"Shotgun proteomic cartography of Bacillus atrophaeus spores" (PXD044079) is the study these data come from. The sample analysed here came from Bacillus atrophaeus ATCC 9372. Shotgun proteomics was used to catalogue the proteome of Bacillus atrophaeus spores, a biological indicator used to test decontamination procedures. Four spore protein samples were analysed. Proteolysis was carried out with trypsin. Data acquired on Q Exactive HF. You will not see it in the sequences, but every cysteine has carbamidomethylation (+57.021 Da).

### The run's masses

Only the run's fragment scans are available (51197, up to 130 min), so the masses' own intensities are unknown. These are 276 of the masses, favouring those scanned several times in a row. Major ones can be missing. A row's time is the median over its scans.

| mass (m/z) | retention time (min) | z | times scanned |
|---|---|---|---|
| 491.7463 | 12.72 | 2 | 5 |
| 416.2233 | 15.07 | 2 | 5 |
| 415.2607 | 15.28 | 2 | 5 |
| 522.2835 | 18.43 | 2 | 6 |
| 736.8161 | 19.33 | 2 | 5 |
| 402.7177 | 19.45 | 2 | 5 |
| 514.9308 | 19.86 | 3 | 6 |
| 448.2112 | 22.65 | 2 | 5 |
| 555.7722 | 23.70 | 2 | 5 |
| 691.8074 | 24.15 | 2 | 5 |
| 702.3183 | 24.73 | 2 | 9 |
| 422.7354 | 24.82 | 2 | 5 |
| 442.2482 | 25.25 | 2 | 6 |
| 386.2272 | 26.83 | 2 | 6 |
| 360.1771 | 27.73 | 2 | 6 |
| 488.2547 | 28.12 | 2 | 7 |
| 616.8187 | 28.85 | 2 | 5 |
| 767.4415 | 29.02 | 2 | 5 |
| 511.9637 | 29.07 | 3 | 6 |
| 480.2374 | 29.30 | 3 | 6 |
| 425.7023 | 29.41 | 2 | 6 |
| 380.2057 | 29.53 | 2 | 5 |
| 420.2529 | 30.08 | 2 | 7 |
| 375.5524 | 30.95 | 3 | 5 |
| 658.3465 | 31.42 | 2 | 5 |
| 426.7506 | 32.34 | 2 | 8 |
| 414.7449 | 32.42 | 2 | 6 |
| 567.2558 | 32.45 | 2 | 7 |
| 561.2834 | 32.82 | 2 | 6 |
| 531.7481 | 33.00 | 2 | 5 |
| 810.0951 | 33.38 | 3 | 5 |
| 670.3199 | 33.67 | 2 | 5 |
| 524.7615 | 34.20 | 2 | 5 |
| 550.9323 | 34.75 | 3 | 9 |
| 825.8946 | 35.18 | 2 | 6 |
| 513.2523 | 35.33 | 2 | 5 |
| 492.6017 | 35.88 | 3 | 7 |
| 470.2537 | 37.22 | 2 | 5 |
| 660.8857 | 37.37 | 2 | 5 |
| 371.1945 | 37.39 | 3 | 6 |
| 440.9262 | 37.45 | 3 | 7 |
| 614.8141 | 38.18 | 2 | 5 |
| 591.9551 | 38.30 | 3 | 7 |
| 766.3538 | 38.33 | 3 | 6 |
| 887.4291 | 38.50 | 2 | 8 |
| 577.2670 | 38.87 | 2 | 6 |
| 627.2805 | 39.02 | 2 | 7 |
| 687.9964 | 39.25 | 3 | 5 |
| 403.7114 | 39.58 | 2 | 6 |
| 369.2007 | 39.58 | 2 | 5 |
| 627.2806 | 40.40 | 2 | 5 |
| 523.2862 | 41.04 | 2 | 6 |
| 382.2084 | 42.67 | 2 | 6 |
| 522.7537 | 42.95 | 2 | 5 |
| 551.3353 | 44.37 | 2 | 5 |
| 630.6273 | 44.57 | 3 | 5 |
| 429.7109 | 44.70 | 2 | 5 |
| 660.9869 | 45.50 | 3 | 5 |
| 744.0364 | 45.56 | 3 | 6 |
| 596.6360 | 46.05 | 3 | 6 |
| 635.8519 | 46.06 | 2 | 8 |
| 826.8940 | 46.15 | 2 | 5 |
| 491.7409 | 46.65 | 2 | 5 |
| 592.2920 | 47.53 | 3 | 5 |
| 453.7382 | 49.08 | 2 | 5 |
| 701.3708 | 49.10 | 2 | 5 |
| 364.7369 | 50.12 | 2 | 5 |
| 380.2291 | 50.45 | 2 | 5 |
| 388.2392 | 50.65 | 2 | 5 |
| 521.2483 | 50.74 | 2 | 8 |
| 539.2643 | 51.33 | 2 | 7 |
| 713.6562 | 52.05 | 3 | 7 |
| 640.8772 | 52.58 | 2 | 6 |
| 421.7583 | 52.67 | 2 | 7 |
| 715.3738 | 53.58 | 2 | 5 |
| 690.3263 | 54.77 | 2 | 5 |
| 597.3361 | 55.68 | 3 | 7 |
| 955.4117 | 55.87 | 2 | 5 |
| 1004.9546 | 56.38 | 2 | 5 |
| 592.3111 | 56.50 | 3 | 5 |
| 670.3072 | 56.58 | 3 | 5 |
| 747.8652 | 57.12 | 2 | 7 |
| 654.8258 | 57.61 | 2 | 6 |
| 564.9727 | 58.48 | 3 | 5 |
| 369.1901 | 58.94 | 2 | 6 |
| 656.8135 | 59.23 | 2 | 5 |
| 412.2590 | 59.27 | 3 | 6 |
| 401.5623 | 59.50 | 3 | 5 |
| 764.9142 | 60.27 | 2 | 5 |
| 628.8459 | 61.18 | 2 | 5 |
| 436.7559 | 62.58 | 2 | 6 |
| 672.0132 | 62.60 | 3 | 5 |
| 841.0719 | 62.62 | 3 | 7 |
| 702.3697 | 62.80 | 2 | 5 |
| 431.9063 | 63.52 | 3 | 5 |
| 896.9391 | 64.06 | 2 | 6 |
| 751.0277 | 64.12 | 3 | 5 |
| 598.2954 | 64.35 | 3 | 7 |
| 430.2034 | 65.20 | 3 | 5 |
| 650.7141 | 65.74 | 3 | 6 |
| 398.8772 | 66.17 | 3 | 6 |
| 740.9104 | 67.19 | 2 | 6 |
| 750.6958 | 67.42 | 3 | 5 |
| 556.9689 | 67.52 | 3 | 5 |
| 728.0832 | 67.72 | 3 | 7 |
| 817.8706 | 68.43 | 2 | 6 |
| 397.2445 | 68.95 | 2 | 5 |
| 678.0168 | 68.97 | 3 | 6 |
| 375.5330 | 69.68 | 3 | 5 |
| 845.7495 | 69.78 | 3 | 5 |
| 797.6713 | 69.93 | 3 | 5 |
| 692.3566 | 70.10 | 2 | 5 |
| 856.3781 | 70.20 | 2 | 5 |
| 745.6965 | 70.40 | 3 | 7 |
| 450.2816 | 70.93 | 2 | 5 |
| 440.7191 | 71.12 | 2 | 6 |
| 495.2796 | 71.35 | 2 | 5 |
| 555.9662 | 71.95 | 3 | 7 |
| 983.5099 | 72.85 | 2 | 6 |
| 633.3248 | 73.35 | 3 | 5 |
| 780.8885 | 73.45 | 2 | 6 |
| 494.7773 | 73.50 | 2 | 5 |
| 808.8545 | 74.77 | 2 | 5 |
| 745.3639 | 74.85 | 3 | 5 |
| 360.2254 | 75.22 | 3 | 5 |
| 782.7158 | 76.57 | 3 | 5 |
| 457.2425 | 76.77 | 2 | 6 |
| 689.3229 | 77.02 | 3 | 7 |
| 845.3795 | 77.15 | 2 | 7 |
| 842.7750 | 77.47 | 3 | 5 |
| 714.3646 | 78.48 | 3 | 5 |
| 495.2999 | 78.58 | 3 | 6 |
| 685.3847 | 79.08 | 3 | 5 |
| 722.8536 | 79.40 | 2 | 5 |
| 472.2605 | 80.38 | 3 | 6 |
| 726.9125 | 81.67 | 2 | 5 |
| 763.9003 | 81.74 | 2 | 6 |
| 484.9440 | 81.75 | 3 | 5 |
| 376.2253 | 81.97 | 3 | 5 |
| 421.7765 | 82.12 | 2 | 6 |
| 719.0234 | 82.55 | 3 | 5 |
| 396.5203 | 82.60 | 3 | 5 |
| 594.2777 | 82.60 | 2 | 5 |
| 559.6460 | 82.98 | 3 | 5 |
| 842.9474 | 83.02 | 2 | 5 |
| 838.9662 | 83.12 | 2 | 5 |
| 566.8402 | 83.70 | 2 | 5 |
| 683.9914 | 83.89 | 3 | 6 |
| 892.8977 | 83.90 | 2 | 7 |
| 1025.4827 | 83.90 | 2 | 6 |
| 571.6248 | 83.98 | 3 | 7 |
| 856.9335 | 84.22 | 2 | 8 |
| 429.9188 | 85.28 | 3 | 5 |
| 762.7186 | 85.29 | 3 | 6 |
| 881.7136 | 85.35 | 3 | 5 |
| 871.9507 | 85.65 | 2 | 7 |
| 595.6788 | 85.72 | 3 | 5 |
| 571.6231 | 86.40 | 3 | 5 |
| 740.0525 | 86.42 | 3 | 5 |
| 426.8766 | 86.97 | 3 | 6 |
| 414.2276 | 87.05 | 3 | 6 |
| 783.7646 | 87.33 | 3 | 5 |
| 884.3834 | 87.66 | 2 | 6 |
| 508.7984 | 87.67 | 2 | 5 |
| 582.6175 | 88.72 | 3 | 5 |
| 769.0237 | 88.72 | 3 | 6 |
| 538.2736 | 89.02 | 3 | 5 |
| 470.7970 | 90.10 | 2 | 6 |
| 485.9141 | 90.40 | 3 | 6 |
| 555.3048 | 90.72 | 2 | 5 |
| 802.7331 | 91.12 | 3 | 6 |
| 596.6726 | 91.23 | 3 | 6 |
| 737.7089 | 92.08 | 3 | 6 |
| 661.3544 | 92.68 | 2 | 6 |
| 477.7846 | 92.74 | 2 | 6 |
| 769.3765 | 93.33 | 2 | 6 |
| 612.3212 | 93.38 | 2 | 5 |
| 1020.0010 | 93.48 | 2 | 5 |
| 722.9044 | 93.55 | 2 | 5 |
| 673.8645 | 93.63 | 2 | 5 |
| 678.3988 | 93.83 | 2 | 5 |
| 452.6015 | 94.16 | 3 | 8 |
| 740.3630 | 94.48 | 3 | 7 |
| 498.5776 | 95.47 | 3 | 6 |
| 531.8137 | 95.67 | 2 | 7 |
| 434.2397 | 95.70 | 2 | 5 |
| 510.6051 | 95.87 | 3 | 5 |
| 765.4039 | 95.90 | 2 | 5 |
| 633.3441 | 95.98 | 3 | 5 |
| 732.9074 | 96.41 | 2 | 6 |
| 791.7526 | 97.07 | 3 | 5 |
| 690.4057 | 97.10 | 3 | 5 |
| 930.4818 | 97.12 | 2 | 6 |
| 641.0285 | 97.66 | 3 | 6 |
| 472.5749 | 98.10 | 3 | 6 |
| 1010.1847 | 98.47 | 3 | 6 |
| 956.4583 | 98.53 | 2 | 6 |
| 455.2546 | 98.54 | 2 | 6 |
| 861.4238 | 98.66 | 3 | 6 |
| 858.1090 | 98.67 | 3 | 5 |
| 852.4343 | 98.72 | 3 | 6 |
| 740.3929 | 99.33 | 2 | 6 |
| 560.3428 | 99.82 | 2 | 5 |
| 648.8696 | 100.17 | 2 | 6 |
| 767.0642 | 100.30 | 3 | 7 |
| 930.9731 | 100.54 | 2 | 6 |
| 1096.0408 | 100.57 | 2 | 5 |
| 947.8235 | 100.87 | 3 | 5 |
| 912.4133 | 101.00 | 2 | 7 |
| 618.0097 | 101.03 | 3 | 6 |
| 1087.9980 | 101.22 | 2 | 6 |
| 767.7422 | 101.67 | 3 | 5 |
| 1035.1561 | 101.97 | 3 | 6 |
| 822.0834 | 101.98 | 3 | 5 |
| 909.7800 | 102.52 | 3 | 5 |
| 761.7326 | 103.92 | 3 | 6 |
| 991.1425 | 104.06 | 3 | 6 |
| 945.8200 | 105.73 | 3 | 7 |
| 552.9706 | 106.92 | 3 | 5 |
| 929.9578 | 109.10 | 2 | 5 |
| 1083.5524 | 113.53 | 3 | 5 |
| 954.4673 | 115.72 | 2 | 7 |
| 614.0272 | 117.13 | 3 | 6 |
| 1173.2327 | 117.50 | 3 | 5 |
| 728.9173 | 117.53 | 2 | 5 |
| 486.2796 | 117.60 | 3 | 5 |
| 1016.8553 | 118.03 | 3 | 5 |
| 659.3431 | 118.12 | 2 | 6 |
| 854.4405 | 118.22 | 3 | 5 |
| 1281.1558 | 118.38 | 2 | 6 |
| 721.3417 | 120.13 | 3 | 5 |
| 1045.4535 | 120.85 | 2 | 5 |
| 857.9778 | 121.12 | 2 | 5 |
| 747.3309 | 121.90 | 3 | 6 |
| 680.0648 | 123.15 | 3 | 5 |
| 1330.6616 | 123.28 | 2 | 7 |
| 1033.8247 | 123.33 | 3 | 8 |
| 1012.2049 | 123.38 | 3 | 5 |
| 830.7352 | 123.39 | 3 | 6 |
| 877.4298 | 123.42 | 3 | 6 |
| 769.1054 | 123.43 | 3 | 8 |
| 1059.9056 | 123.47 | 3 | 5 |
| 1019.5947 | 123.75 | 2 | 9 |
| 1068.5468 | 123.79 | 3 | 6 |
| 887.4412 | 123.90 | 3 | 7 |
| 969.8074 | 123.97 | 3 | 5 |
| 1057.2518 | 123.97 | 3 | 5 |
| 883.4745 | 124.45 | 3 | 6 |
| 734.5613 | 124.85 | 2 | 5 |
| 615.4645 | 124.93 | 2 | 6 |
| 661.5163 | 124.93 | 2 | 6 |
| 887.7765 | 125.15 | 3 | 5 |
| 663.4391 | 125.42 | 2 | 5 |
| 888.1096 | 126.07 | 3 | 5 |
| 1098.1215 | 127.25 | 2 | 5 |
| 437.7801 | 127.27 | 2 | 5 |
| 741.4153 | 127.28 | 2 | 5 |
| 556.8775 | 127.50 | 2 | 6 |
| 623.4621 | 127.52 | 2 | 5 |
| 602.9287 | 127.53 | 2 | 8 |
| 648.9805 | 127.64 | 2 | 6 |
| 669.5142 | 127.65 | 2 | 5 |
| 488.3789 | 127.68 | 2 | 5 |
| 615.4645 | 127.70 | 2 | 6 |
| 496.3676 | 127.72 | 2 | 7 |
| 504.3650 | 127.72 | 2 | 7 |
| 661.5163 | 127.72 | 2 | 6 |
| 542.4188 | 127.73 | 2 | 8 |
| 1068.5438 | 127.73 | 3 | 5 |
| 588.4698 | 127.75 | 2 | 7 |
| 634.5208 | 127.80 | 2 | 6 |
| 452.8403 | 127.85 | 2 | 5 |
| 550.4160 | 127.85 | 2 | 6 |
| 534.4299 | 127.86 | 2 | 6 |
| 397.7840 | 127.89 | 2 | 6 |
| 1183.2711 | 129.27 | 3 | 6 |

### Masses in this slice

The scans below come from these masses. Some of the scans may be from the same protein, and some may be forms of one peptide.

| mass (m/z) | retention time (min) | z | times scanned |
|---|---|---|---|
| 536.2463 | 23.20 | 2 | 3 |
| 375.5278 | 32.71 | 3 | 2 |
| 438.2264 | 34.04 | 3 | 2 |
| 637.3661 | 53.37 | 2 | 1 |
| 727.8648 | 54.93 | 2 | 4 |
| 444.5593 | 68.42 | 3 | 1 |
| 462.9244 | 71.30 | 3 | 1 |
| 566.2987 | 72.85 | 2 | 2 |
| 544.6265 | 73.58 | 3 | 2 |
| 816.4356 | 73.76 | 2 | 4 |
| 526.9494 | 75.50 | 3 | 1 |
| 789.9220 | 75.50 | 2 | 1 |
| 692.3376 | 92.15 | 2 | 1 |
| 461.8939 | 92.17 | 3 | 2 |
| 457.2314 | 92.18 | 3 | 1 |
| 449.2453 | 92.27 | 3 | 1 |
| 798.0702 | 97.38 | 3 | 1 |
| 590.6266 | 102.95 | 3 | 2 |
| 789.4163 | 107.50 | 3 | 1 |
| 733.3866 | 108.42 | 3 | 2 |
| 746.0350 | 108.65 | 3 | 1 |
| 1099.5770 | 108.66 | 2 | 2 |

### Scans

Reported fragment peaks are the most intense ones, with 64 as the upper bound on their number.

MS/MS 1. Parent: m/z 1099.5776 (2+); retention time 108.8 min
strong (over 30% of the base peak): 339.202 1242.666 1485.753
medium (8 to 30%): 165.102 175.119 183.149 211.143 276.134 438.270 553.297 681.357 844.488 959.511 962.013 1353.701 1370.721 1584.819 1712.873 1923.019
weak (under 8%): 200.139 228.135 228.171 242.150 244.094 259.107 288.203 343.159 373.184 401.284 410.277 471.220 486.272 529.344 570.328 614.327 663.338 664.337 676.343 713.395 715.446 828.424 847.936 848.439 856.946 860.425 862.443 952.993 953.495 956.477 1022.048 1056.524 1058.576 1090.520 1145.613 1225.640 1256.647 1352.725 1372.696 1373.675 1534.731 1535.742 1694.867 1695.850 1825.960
Best match: FQPIQVDQPSVDESVQILR
Confidence in the match: 99%
From: ClpC (BATR1942_19040, A0ABN3ZFB9)
Identified fragments: 175.119 = y1, 183.149 = internal PI-CO, 200.139 = internal QV-CO, 211.143 = internal PI, 228.135 = internal QV, 242.150 = internal IQ, 244.094 = internal DQ, 259.107 = b2-NH3, 276.134 = b2, 288.203 = y2, 339.202 = internal QPI, 343.159 = internal QVD, 373.184 = b3, 401.284 = y3, 438.270 = internal PIQV, 471.220 = internal QVDQ, 486.272 = b4, 529.344 = y4, 553.297 = internal PIQVD, 614.327 = b5, 681.357 = internal PIQVDQ, 713.395 = b6, 715.446 = y6, 828.424 = b7, 844.488 = y7, 847.936 = y15-H2O(2+), 848.439 = y15-NH3(2+), 856.946 = y15(2+), 952.993 = y17-H2O(2+), 953.495 = y17-NH3(2+), 956.477 = b8, 959.511 = y8, 962.013 = y17(2+), 1058.576 = y9, 1145.613 = y10, 1225.640 = y11-NH3, 1242.666 = y11, 1352.725 = y12-H2O, 1353.701 = y12-NH3, 1370.721 = y12, 1485.753 = y13, 1584.819 = y14, 1694.867 = y15-H2O, 1695.850 = y15-NH3, 1712.873 = y15, 1825.960 = y16, 1923.019 = y17

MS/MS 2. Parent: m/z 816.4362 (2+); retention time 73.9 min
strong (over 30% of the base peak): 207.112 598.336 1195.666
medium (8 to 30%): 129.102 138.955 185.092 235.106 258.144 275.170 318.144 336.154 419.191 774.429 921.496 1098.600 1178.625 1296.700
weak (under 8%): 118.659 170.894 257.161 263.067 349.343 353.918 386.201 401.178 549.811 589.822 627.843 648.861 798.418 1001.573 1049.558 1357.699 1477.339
Best match: SFTTPPNLKELEQK
Confidence in the match: 99%
From: ClpC (BATR1942_19040, A0ABN3ZFB9)
Identified fragments: 129.102 = y1-H2O, 207.112 = a2, 235.106 = b2, 257.161 = y2-H2O, 258.144 = y2-NH3, 275.170 = y2, 318.144 = b3-H2O, 336.154 = b3, 386.201 = y3-H2O, 419.191 = b4-H2O, 549.811 = y9(2+), 589.822 = y10-NH3(2+), 598.336 = y10(2+), 648.861 = y11(2+), 774.429 = y6, 1001.573 = y8, 1098.600 = y9, 1178.625 = y10-NH3, 1195.666 = y10, 1296.700 = y11, 1357.699 = b12

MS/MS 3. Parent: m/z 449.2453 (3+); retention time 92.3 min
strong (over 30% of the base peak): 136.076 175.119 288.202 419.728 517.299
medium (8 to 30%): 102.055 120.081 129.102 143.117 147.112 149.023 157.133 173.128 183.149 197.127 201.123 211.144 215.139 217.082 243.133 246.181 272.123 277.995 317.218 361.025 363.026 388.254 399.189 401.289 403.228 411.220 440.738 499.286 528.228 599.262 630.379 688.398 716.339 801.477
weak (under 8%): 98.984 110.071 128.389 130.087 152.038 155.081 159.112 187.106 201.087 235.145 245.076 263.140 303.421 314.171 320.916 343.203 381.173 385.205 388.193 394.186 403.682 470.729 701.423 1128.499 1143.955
Best match: VSITDEAIEAAVK
Confidence in the match: 99%
From: ClpC (BATR1942_19040, A0ABN3ZFB9)
Identified fragments: 102.055 = imm E, 129.102 = y1-H2O, 130.087 = y1-NH3, 147.112 = y1, 159.112 = y3(2+), 187.106 = b2, 246.181 = y2, 272.123 = internal EAA, 314.171 = internal EAI, 317.218 = y3, 385.205 = internal AIEA, 388.254 = y4, 499.286 = y5-H2O, 517.299 = y5, 630.379 = y6, 701.423 = y7, 716.339 = b7

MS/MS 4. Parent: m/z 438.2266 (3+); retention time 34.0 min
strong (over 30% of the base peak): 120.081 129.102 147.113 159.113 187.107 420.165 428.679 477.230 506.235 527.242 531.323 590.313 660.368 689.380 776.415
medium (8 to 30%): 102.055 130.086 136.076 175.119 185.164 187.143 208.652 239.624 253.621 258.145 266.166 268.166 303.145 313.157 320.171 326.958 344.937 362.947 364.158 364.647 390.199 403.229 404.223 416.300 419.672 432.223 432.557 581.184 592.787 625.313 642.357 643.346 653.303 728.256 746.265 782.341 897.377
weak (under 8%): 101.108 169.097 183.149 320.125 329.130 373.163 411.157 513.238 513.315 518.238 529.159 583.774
Best match: YRGEFEDRLK
Confidence in the match: 99%
From: ClpC (BATR1942_19040, A0ABN3ZFB9)
Identified fragments: 101.108 = imm K, 102.055 = imm E, 120.081 = imm F, 129.102 = y1-H2O, 130.086 = y1-NH3, 136.076 = imm Y, 147.113 = y1, 208.652 = y3(2+), 253.621 = b4(2+), 266.166 = y4(2+), 303.145 = b2-NH3, 320.171 = b2, 404.223 = y6(2+), 416.300 = y3, 432.223 = p-H2O(3+), 432.557 = p-NH3(3+), 506.235 = b4, 513.315 = y4-H2O, 518.238 = b8-H2O(2+), 527.242 = b8(2+), 531.323 = y4, 583.774 = b9(2+), 625.313 = a5, 642.357 = y5-H2O, 643.346 = y5-NH3, 653.303 = b5, 660.368 = y5, 782.341 = b6, 897.377 = b7

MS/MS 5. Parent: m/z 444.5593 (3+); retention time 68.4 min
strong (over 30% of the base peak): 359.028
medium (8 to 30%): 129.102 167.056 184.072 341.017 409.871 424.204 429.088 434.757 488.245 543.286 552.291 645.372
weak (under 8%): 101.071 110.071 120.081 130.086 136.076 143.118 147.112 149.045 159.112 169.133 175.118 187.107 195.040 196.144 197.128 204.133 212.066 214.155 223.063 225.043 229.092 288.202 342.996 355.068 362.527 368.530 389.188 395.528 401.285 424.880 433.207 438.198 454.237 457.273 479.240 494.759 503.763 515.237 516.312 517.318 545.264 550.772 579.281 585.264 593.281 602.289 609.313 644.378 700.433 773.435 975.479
Best match: NNPVLIGEPGVGK and a calcium ion in place of two protons (+37.947 Da), position not fixed by the fragments
Confidence in the match: 90%
From: ClpC (BATR1942_19040, A0ABN3ZFB9)
Identified fragments: 129.102 = y1-H2O, 130.086 = y1-NH3, 147.112 = y1, 187.107 = y2-NH3, 204.133 = y2, 212.066 = b2-NH3, 229.092 = b2, 368.530 = y11(3+), 457.273 = y5, 494.759 = y10-H2O(2+), 503.763 = y10(2+), 543.286 = y11-H2O(2+), 552.291 = y11(2+), 609.313 = y12(2+)

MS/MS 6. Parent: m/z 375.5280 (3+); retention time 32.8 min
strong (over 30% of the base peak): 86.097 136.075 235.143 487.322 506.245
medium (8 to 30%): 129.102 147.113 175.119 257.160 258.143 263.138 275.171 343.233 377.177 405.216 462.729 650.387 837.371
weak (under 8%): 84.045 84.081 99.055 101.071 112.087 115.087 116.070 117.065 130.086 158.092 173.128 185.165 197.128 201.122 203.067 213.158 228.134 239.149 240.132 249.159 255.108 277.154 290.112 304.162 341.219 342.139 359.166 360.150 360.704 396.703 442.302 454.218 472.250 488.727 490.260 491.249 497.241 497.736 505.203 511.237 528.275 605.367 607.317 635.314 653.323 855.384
Best match: LSDRYISDR
Confidence in the match: 99%
From: ClpC (BATR1942_19040, A0ABN3ZFB9)
Identified fragments: 86.097 = imm L/I, 112.087 = imm R-NH3, 136.075 = imm Y, 158.092 = y1-NH3, 173.128 = a2, 175.119 = y1, 201.122 = b2, 203.067 = internal SD, 249.159 = internal YI-CO, 277.154 = internal YI, 359.166 = y3-H2O, 360.150 = y3-NH3, 377.177 = y3, 396.703 = y6-NH3(2+), 405.216 = y6(2+), 454.218 = y7-NH3(2+), 462.729 = y7(2+), 472.250 = b4, 490.260 = y4, 497.241 = y8-H2O(2+), 497.736 = y8-NH3(2+), 506.245 = y8(2+), 607.317 = a5, 635.314 = b5, 653.323 = y5

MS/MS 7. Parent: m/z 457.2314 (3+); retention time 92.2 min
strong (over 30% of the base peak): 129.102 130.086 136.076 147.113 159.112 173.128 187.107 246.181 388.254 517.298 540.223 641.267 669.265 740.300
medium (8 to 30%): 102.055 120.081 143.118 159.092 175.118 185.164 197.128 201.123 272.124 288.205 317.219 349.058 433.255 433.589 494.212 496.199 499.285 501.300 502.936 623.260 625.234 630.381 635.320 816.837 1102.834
Against scan 3, the neutral mass is about 23.96 Da heavier. Shared peaks include scan 3's b2, y1, y2, y3, y3(2+), y4, y5 and y6. Moved by the same mass: scan 3's b7 to 740.300.
Best match: VSITDEAIEAAVK, carrying an aluminium ion in place of three protons (+23.958 Da) at an undetermined site
Confidence in the match: 90%
From: ClpC (BATR1942_19040, A0ABN3ZFB9)
Identified fragments: 102.055 = imm E, 129.102 = y1-H2O, 130.086 = y1-NH3, 147.113 = y1, 159.112 = y3(2+), 173.128 = internal SI-CO, 187.107 = b2, 201.123 = internal SI, 246.181 = y2, 272.124 = internal EAA, 317.219 = y3, 388.254 = y4, 499.285 = y5-H2O, 517.298 = y5, 540.223 = b5, 630.381 = y6, 641.267 = a6, 669.265 = b6, 740.300 = b7

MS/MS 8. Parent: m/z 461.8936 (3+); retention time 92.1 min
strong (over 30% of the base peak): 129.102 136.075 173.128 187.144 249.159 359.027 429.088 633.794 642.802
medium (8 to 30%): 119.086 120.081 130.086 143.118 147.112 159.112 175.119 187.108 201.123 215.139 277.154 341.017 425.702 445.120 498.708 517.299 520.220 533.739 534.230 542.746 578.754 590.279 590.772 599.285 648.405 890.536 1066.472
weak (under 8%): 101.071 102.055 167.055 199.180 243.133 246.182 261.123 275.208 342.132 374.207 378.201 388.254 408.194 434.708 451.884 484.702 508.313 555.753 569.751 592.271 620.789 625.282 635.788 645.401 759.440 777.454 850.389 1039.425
Relative to scan 3, the neutral mass is about 37.94 Da heavier. Shared peaks include that scan's b2, y1, y2, y3(2+), y4 and y5.
Best match: VSITDEAIEAAVK with a calcium ion in place of two protons (+37.947 Da) (unlocalised)
Confidence in the match: 90%
From: ClpC (BATR1942_19040, A0ABN3ZFB9)
Identified fragments: 102.055 = imm E, 129.102 = y1-H2O, 130.086 = y1-NH3, 147.112 = y1, 159.112 = y3(2+), 187.108 = b2, 246.182 = y2, 388.254 = y4, 425.702 = y8-H2O(2+), 434.708 = y8(2+), 517.299 = y5, 533.739 = y10-H2O(2+), 534.230 = y10-NH3(2+), 542.746 = y10(2+), 590.279 = y11-H2O(2+), 590.772 = y11-NH3(2+), 599.285 = y11(2+), 633.794 = y12-H2O(2+), 642.802 = y12(2+), 850.389 = y8-H2O, 1066.472 = y10-H2O

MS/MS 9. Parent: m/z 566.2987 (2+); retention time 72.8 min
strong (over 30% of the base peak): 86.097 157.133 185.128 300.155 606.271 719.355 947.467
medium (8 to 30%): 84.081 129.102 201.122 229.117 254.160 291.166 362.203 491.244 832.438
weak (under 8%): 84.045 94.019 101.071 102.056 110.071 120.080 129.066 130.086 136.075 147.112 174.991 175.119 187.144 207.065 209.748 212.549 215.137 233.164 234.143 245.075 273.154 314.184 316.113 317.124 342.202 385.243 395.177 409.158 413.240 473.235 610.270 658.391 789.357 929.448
Best match: AIDLIDEAGSK
Confidence in the match: 85%
Alternatives: AIDLLDEAGSK (prob. 15%)
I/L variants: identical fragment masses.
From: ClpC (BATR1942_19040, A0ABN3ZFB9)
Identified fragments for the leading candidate: 84.045 = imm E-H2O, 84.081 = imm K-NH3, 86.097 = imm L/I, 101.071 = internal AG-CO, 102.056 = imm E, 129.066 = internal AG, 129.102 = y1-H2O, 130.086 = y1-NH3, 147.112 = y1, 157.133 = a2, 185.128 = b2, 201.122 = internal ID-CO, 229.117 = internal ID, 234.143 = y2, 245.075 = internal DE, 273.154 = y3-H2O, 291.166 = y3, 300.155 = b3, 316.113 = internal DEA, 342.202 = internal IDL, 362.203 = y4, 385.243 = a4, 413.240 = b4, 473.235 = y5-H2O, 491.244 = y5, 606.271 = y6, 719.355 = y7, 832.438 = y8, 929.448 = y9-H2O, 947.467 = y9

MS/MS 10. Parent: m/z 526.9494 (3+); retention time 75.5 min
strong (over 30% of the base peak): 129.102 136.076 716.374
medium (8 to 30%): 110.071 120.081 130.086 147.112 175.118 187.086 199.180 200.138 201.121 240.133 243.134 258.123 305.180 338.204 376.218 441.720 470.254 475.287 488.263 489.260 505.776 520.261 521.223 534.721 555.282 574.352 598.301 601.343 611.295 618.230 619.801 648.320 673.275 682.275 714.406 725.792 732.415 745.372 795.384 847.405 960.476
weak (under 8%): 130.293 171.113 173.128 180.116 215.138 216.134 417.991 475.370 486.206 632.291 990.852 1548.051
Best match: RVMTLDMGTVVAGTK
Confidence in the match: 99%
From: ClpC (BATR1942_19040, A0ABN3ZFB9)
Identified fragments: 129.102 = y1-H2O, 130.086 = y1-NH3, 147.112 = y1, 305.180 = y3, 338.204 = y7(2+), 376.218 = y4, 470.254 = b4-H2O, 475.287 = y5, 488.263 = b4, 574.352 = y6, 601.343 = b5, 714.406 = y8-H2O, 716.374 = b6, 732.415 = y8, 847.405 = b7, 960.476 = y10-H2O

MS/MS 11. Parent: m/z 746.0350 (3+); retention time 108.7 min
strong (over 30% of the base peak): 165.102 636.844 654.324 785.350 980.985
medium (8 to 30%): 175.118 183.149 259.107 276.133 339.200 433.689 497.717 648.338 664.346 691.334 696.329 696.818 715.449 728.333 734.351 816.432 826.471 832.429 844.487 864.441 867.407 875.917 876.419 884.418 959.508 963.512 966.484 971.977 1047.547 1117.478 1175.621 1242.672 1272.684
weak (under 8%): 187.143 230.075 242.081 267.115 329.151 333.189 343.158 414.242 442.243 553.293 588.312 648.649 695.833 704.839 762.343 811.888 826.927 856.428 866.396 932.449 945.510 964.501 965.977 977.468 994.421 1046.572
Compared with scan 1, the neutral mass is about 37.94 Da heavier. The peaks in common include that scan's b2, y1, y6, y7, y8 and y11. Moved by the same mass, divided by the ion's charge: scan 1's b8 to 994.421, y15(2+) to 875.917, y17(2+) to 980.985.
Best match: FQPIQVDQPSVDESVQILR with a calcium ion in place of two protons (+37.947 Da) (unlocalised)
Confidence in the match: 90%
From: ClpC (BATR1942_19040, A0ABN3ZFB9)
Identified fragments: 175.118 = y1, 259.107 = b2-NH3, 276.133 = b2, 339.200 = internal QPI, 414.242 = y7-NH3(2+), 654.324 = y17(3+), 715.449 = y6, 762.343 = y13(2+), 811.888 = y14(2+), 826.471 = y7-H2O, 844.487 = y7, 867.407 = y15-NH3(2+), 875.917 = y15(2+), 932.449 = y16(2+), 959.508 = y8, 971.977 = y17-H2O(2+), 980.985 = y17(2+), 994.421 = b8, 1242.672 = y11

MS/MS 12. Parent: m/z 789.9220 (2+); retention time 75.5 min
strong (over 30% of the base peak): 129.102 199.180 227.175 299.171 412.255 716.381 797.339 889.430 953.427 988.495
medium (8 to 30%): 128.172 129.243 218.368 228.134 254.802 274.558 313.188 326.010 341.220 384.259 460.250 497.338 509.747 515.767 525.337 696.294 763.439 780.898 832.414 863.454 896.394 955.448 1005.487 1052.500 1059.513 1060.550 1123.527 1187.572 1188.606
Best match: RVMTLDMGTVVAGTK
Confidence in the match: 60%
From: ClpC (BATR1942_19040, A0ABN3ZFB9), if the peptide is right
Identified fragments: 129.102 = y1-H2O, 716.381 = b6, 863.454 = y9, 1005.487 = b9

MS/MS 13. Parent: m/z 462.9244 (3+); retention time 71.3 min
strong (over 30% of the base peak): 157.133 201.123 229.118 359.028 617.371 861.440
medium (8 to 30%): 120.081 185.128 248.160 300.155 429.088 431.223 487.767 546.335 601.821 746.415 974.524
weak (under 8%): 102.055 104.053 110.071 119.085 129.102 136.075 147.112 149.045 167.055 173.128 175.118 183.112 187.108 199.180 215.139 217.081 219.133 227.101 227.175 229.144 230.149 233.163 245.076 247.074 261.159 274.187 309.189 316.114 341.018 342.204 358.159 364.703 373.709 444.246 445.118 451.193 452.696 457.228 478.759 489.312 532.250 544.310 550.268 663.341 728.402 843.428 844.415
Relative to scan 9, this peptide measures about 255.17 Da heavier. Recurring here: that scan's b2 and b3. Moved by the same mass: that scan's y2 to 489.312 (y4 here), y3 to 546.335 (y5 here), y4 to 617.371 (y6 here), y5 to 746.415 (y7 here), y6 to 861.440 (y8 here).
Best match: AIDLIDEAGSKVR
Confidence in the match: 99%
From: ClpC (BATR1942_19040, A0ABN3ZFB9)
Identified fragments: 102.055 = imm E, 157.133 = a2, 175.118 = y1, 185.128 = b2, 199.180 = internal LI-CO, 201.123 = internal ID-CO, 217.081 = internal DE-CO, 227.175 = internal LI, 229.118 = internal ID, 245.076 = internal DE, 274.187 = y2, 300.155 = b3, 309.189 = y6(2+), 316.114 = internal DEA, 342.204 = internal IDL, 358.159 = internal IDE, 364.703 = y7-H2O(2+), 373.709 = y7(2+), 431.223 = y8(2+), 457.228 = internal DLID, 478.759 = y9-H2O(2+), 487.767 = y9(2+), 489.312 = y4, 544.310 = y10(2+), 546.335 = y5, 601.821 = y11(2+), 617.371 = y6, 728.402 = y7-H2O, 746.415 = y7, 843.428 = y8-H2O, 844.415 = y8-NH3, 861.440 = y8, 974.524 = y9

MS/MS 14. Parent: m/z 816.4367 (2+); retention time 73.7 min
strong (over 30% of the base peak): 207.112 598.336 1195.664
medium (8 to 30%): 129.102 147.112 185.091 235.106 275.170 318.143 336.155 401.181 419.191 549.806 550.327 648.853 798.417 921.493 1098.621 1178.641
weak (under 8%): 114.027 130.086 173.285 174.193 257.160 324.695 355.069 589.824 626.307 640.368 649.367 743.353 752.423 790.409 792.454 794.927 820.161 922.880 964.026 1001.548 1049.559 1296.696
The same precursor as scan 2 and at about the same time. Recurring here: that scan's b3, y2, y9, y9(2+), y10, y10(2+), y11 and y11(2+).
Best match: SFTTPPNLKELEQK
Confidence in the match: 99%
From: ClpC (BATR1942_19040, A0ABN3ZFB9)
Identified fragments: 129.102 = y1-H2O, 130.086 = y1-NH3, 147.112 = y1, 207.112 = a2, 235.106 = b2, 257.160 = y2-H2O, 275.170 = y2, 318.143 = b3-H2O, 336.155 = b3, 419.191 = b4-H2O, 549.806 = y9(2+), 589.824 = y10-NH3(2+), 598.336 = y10(2+), 648.853 = y11(2+), 1001.548 = y8, 1098.621 = y9, 1178.641 = y10-NH3, 1195.664 = y10, 1296.696 = y11

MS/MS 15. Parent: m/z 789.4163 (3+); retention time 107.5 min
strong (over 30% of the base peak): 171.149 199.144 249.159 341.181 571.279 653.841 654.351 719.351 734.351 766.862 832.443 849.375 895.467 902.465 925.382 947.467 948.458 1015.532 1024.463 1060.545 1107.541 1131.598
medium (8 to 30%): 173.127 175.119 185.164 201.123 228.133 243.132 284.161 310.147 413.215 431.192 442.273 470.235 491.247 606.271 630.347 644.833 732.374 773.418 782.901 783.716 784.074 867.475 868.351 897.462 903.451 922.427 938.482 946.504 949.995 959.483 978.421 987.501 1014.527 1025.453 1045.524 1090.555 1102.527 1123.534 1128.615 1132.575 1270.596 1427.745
Relative to scan 9, the neutral mass is about 1234.64 Da heavier. Recurring here: scan 9's y5, y6, y7, y8 and y9.
Best match: YISDRFLPDKAIDLIDEAGSK
Confidence in the match: 99%
From: ClpC (BATR1942_19040, A0ABN3ZFB9)
Identified fragments: 249.159 = a2, 341.181 = internal PDK, 491.247 = y5, 606.271 = y6, 630.347 = y12(2+), 644.833 = b11-H2O(2+), 653.841 = b11(2+), 719.351 = y7, 832.443 = y8, 867.475 = a7, 895.467 = b7, 938.482 = b16(2+), 947.467 = y9, 1045.524 = y19(2+), 1060.545 = y10, 1107.541 = b9, 1131.598 = y11

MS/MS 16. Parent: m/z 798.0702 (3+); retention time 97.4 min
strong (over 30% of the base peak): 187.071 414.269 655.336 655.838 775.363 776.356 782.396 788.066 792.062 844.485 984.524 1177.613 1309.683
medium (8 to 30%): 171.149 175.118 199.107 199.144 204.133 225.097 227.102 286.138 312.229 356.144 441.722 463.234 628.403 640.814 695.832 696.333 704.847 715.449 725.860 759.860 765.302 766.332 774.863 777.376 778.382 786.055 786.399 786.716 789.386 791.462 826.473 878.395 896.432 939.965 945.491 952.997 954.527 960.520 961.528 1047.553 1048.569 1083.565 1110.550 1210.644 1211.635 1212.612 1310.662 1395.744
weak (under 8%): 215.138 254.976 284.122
Best match: RFQPIQVDQPSVDESVQILR with a calcium ion in place of two protons (+37.947 Da) (unlocalised)
Confidence in the match: 40%
From: ClpC (BATR1942_19040, A0ABN3ZFB9), if the peptide is right
Identified fragments: 175.118 = y1, 628.403 = y5, 640.814 = y11(2+), 695.832 = y12-H2O(2+), 696.333 = y12-NH3(2+), 704.847 = y12(2+), 715.449 = y6, 766.332 = b13-NH3(2+), 774.863 = b13(2+), 775.363 = b13(2+) iso1, 792.062 = p-H2O(3+), 826.473 = y7-H2O, 844.485 = y7, 984.524 = b8, 1395.744 = b12

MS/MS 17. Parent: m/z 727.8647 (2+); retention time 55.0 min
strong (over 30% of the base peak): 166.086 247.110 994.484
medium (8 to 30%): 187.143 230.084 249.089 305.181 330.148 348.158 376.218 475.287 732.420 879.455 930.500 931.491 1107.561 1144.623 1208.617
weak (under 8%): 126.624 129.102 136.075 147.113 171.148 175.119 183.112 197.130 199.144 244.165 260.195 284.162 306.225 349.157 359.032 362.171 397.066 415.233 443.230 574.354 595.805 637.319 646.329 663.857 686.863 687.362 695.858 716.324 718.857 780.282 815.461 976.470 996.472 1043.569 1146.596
Compared with scan 10, this peptide measures about 124.11 Da lighter. Shared peaks include that scan's y1, y3, y4, y5, y6 and y8.
Best match: VM[+15.9949]TLDM[+15.9949]GTVVAGTK
Confidence in the match: 99%
From: ClpC (BATR1942_19040, A0ABN3ZFB9)
Identified fragments: 129.102 = y1-H2O, 147.113 = y1, 171.148 = internal VV-CO, 183.112 = b2-CH4SO, 199.144 = internal VV, 247.110 = b2, 249.089 = internal M[+15.9949]T, 284.162 = b3-CH4SO, 305.181 = y3, 330.148 = b3-H2O, 348.158 = b3, 362.171 = internal M[+15.9949]TL, 376.218 = y4, 443.230 = b4-H2O, 475.287 = y5, 574.354 = y6, 595.805 = y12-H2O(2+), 716.324 = b7-CH4SO, 718.857 = p-H2O(2+), 732.420 = y8, 815.461 = y9-CH4SO, 879.455 = y9, 976.470 = y10-H2O, 994.484 = y10, 1043.569 = y11-CH4SO, 1107.561 = y11, 1144.623 = y12-CH4SO, 1208.617 = y12

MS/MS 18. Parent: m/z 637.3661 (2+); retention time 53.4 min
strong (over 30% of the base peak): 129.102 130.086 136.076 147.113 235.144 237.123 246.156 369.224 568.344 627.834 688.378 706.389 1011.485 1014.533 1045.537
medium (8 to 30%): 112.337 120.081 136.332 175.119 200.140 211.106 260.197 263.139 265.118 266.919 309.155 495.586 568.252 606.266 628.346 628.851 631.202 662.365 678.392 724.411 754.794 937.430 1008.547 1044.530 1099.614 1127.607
Best match: LRSFTTPPNLK
Confidence in the match: 90%
From: ClpC (BATR1942_19040, A0ABN3ZFB9)
Identified fragments: 120.081 = imm F, 129.102 = y1-H2O, 130.086 = y1-NH3, 147.113 = y1, 260.197 = y2, 309.155 = internal PPN, 568.344 = y5, 628.851 = p-NH3(2+), 678.392 = a6, 688.378 = b6-H2O, 706.389 = b6, 1014.533 = b9

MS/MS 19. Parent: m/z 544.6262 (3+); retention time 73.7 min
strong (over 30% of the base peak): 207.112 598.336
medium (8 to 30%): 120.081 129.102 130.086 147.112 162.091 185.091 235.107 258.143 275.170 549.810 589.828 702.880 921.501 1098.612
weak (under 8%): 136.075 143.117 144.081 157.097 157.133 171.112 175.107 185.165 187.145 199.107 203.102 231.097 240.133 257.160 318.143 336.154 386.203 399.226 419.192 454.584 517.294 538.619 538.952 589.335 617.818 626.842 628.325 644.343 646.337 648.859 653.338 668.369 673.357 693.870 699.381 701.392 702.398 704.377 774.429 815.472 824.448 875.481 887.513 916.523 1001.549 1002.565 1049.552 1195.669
Same neutral mass as scan 2, at another charge and at about the same time. Shared peaks include scan 2's b3, y2, y6, y9, y9(2+), y10, y10(2+) and y11(2+).
Best match: SFTTPPNLKELEQK
Confidence in the match: 99%
From: ClpC (BATR1942_19040, A0ABN3ZFB9)
Identified fragments: 120.081 = imm F, 129.102 = y1-H2O, 130.086 = y1-NH3, 147.112 = y1, 171.112 = internal TP-CO, 175.107 = internal TT-CO, 185.091 = internal TT-H2O, 199.107 = internal TP, 203.102 = internal TT, 207.112 = a2, 235.107 = b2, 257.160 = y2-H2O, 258.143 = y2-NH3, 275.170 = y2, 318.143 = b3-H2O, 336.154 = b3, 386.203 = y3-H2O, 419.192 = b4-H2O, 517.294 = y4, 538.619 = p-H2O(3+), 538.952 = p-NH3(3+), 549.810 = y9(2+), 589.335 = y10-H2O(2+), 589.828 = y10-NH3(2+), 598.336 = y10(2+), 628.325 = y5-H2O, 646.337 = y5, 648.859 = y11(2+), 699.381 = y12(2+), 774.429 = y6, 887.513 = y7, 1001.549 = y8, 1098.612 = y9, 1195.669 = y10

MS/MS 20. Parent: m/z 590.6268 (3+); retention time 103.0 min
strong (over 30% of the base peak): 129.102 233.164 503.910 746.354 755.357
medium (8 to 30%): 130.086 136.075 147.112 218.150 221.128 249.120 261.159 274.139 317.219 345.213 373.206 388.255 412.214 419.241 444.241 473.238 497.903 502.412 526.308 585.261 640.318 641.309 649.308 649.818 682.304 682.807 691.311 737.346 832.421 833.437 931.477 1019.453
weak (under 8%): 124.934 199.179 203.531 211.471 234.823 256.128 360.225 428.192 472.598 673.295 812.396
Best match: FLPDKAIDLIDEAGSK + a calcium ion in place of two protons (+37.947 Da) (site open)
Confidence in the match: 40%
From: ClpC (BATR1942_19040, A0ABN3ZFB9), if the peptide is right
Identified fragments: 129.102 = y1-H2O, 130.086 = y1-NH3, 147.112 = y1, 233.164 = a2, 261.159 = b2, 274.139 = y3-NH3, 473.238 = b4, 503.910 = y14(3+), 585.261 = y11(2+), 640.318 = b11(2+), 649.308 = y12(2+), 746.354 = y14-H2O(2+), 755.357 = y14(2+), 812.396 = b15(2+)

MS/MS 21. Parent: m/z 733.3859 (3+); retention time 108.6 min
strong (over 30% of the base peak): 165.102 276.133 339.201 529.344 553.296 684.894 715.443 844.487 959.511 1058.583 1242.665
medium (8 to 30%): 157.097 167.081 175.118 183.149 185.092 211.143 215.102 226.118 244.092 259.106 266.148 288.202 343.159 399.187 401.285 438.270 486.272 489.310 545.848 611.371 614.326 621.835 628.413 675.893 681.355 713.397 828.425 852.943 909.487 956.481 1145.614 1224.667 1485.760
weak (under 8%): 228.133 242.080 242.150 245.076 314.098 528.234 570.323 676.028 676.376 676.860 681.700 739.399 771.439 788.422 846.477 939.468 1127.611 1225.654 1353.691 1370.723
Same neutral mass as scan 1, at another charge and at about the same time. Recurring here: that scan's y6, y7, y8, y9, y10, y11, y12 and y13.
Best match: FQPIQVDQPSVDESVQILR
Confidence in the match: 99%
From: ClpC (BATR1942_19040, A0ABN3ZFB9)
Identified fragments: 157.097 = internal PS-CO, 167.081 = internal PS-H2O, 175.118 = y1, 183.149 = internal PI-CO, 185.092 = internal PS, 211.143 = internal PI, 215.102 = internal VD, 226.118 = internal QP, 228.133 = internal QV, 242.150 = internal IQ, 244.092 = internal DQ, 245.076 = internal DE, 259.106 = b2-NH3, 276.133 = b2, 288.202 = y2, 339.201 = internal QPI, 343.159 = internal QVD, 399.187 = internal PSVD, 401.285 = y3, 438.270 = internal PIQV, 486.272 = b4, 529.344 = y4, 553.296 = internal PIQVD, 614.326 = b5, 621.835 = y11(2+), 628.413 = y5, 676.860 = y12-H2O(2+), 681.355 = internal PIQVDQ, 713.397 = b6, 715.443 = y6, 828.425 = b7, 844.487 = y7, 956.481 = b8, 959.511 = y8, 1058.583 = y9, 1127.611 = y10-H2O, 1145.614 = y10, 1242.665 = y11, 1353.691 = y12-NH3, 1370.723 = y12, 1485.760 = y13

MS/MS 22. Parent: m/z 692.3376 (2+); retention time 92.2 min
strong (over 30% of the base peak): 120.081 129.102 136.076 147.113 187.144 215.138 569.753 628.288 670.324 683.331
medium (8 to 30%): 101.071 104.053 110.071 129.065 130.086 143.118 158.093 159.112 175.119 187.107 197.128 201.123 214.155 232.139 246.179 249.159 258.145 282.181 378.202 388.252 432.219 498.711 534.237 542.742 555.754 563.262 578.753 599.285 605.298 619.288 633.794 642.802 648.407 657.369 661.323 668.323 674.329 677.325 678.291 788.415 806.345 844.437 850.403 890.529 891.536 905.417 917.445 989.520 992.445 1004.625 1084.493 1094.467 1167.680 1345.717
The same neutral mass as scan 8, at another charge and at about the same time. A modification may sit on another residue here, which would move the fragments between the two sites. The peaks in common include that scan's b2, y1, y2, y4, y10(2+), y11(2+) and y12(2+).
Best match: VSITDEAIEAAVK and a calcium ion in place of two protons (+37.947 Da), position not fixed by the fragments
Confidence in the match: 90%
From: ClpC (BATR1942_19040, A0ABN3ZFB9)
Identified fragments: 129.102 = y1-H2O, 130.086 = y1-NH3, 147.113 = y1, 159.112 = a2, 187.107 = b2, 246.179 = y2, 282.181 = b3-H2O, 388.252 = y4, 534.237 = y10-NH3(2+), 542.742 = y10(2+), 599.285 = y11(2+), 633.794 = y12-H2O(2+), 642.802 = y12(2+), 668.323 = y6, 683.331 = p-H2O(2+), 850.403 = y8-H2O, 1084.493 = y10

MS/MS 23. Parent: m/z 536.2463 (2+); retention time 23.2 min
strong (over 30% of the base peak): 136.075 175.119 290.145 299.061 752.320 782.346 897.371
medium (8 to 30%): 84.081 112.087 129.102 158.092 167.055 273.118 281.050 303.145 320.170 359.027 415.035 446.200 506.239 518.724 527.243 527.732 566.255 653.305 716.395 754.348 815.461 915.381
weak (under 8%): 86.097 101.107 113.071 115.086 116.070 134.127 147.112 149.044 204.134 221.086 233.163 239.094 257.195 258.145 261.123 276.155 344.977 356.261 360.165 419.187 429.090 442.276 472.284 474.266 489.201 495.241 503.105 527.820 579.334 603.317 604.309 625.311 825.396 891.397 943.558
Relative to scan 4, the neutral mass is about 241.18 Da lighter. Recurring here: scan 4's b2, b4, b5, b6 and b7. Moved by the same mass: scan 4's y3 to 175.119 (y1 here), y4 to 290.145 (y2 here), y5 to 419.187 (y3 here).
Best match: YRGEFEDR
Confidence in the match: 99%
From: ClpC (BATR1942_19040, A0ABN3ZFB9)
Identified fragments: 112.087 = imm R-NH3, 136.075 = imm Y, 158.092 = y1-NH3, 175.119 = y1, 273.118 = y2-NH3, 290.145 = y2, 303.145 = b2-NH3, 320.170 = b2, 360.165 = b3-NH3, 419.187 = y3, 446.200 = y7-NH3(2+), 506.239 = b4, 527.243 = p-H2O(2+), 527.732 = p-NH3(2+), 566.255 = y4, 625.311 = a5, 653.305 = b5, 752.320 = y6, 754.348 = a6, 782.346 = b6, 891.397 = y7-NH3, 897.371 = b7

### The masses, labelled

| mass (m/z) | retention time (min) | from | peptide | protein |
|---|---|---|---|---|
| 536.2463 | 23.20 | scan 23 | YRGEFEDR | ClpC (A0ABN3ZFB9) |
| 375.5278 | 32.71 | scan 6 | LSDRYISDR | ClpC (A0ABN3ZFB9) |
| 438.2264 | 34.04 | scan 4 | YRGEFEDRLK | ClpC (A0ABN3ZFB9) |
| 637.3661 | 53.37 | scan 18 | LRSFTTPPNLK | ClpC (A0ABN3ZFB9) |
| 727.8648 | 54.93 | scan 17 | VM[+15.9949]TLDM[+15.9949]GTVVAGTK | ClpC (A0ABN3ZFB9) |
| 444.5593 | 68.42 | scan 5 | NNPVLIGEPGVGK with a calcium ion in place of two protons (+37.947 Da); the site is not settled | ClpC (A0ABN3ZFB9) |
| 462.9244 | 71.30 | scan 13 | AIDLIDEAGSKVR | ClpC (A0ABN3ZFB9) |
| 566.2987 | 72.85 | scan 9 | AIDLIDEAGSK | ClpC (A0ABN3ZFB9) |
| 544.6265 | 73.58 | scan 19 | SFTTPPNLKELEQK | ClpC (A0ABN3ZFB9) |
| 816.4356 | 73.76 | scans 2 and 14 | SFTTPPNLKELEQK | ClpC (A0ABN3ZFB9) |
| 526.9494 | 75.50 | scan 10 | RVMTLDMGTVVAGTK | ClpC (A0ABN3ZFB9) |
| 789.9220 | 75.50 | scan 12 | RVMTLDMGTVVAGTK (uncertain) | ClpC (A0ABN3ZFB9), if the peptide is right |
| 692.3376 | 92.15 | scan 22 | VSITDEAIEAAVK plus a calcium ion in place of two protons (+37.947 Da), site not determined | ClpC (A0ABN3ZFB9) |
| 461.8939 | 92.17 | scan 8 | VSITDEAIEAAVK + a calcium ion in place of two protons (+37.947 Da) (site open) | ClpC (A0ABN3ZFB9) |
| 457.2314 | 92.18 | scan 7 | VSITDEAIEAAVK with an aluminium ion in place of three protons (+23.958 Da); the site is not settled | ClpC (A0ABN3ZFB9) |
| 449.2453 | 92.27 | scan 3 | VSITDEAIEAAVK | ClpC (A0ABN3ZFB9) |
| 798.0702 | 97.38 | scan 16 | RFQPIQVDQPSVDESVQILR with a calcium ion in place of two protons (+37.947 Da) (unlocalised) (only a guess) | ClpC (A0ABN3ZFB9), if the peptide is right |
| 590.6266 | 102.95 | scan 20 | FLPDKAIDLIDEAGSK with a calcium ion in place of two protons (+37.947 Da); the site is not settled (only a guess) | ClpC (A0ABN3ZFB9), if the peptide is right |
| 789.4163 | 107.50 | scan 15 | YISDRFLPDKAIDLIDEAGSK | ClpC (A0ABN3ZFB9) |
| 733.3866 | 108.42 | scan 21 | FQPIQVDQPSVDESVQILR | ClpC (A0ABN3ZFB9) |
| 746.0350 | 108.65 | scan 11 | FQPIQVDQPSVDESVQILR, carrying a calcium ion in place of two protons (+37.947 Da) at an undetermined site | ClpC (A0ABN3ZFB9) |
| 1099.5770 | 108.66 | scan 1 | FQPIQVDQPSVDESVQILR | ClpC (A0ABN3ZFB9) |

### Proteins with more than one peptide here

- Scans 1, 2, 3, 4, 5, 6, 7, 8, 9, 10, 11, 13, 14, 15, 17, 18, 19, 21, 22 and 23: 13 peptides of ClpC (BATR1942_19040, A0ABN3ZFB9). These scans cover residues 202-214, 238-262, 334-352 and 364-419 of its 812 residues. Scans 12, 16 and 20 may belong here too.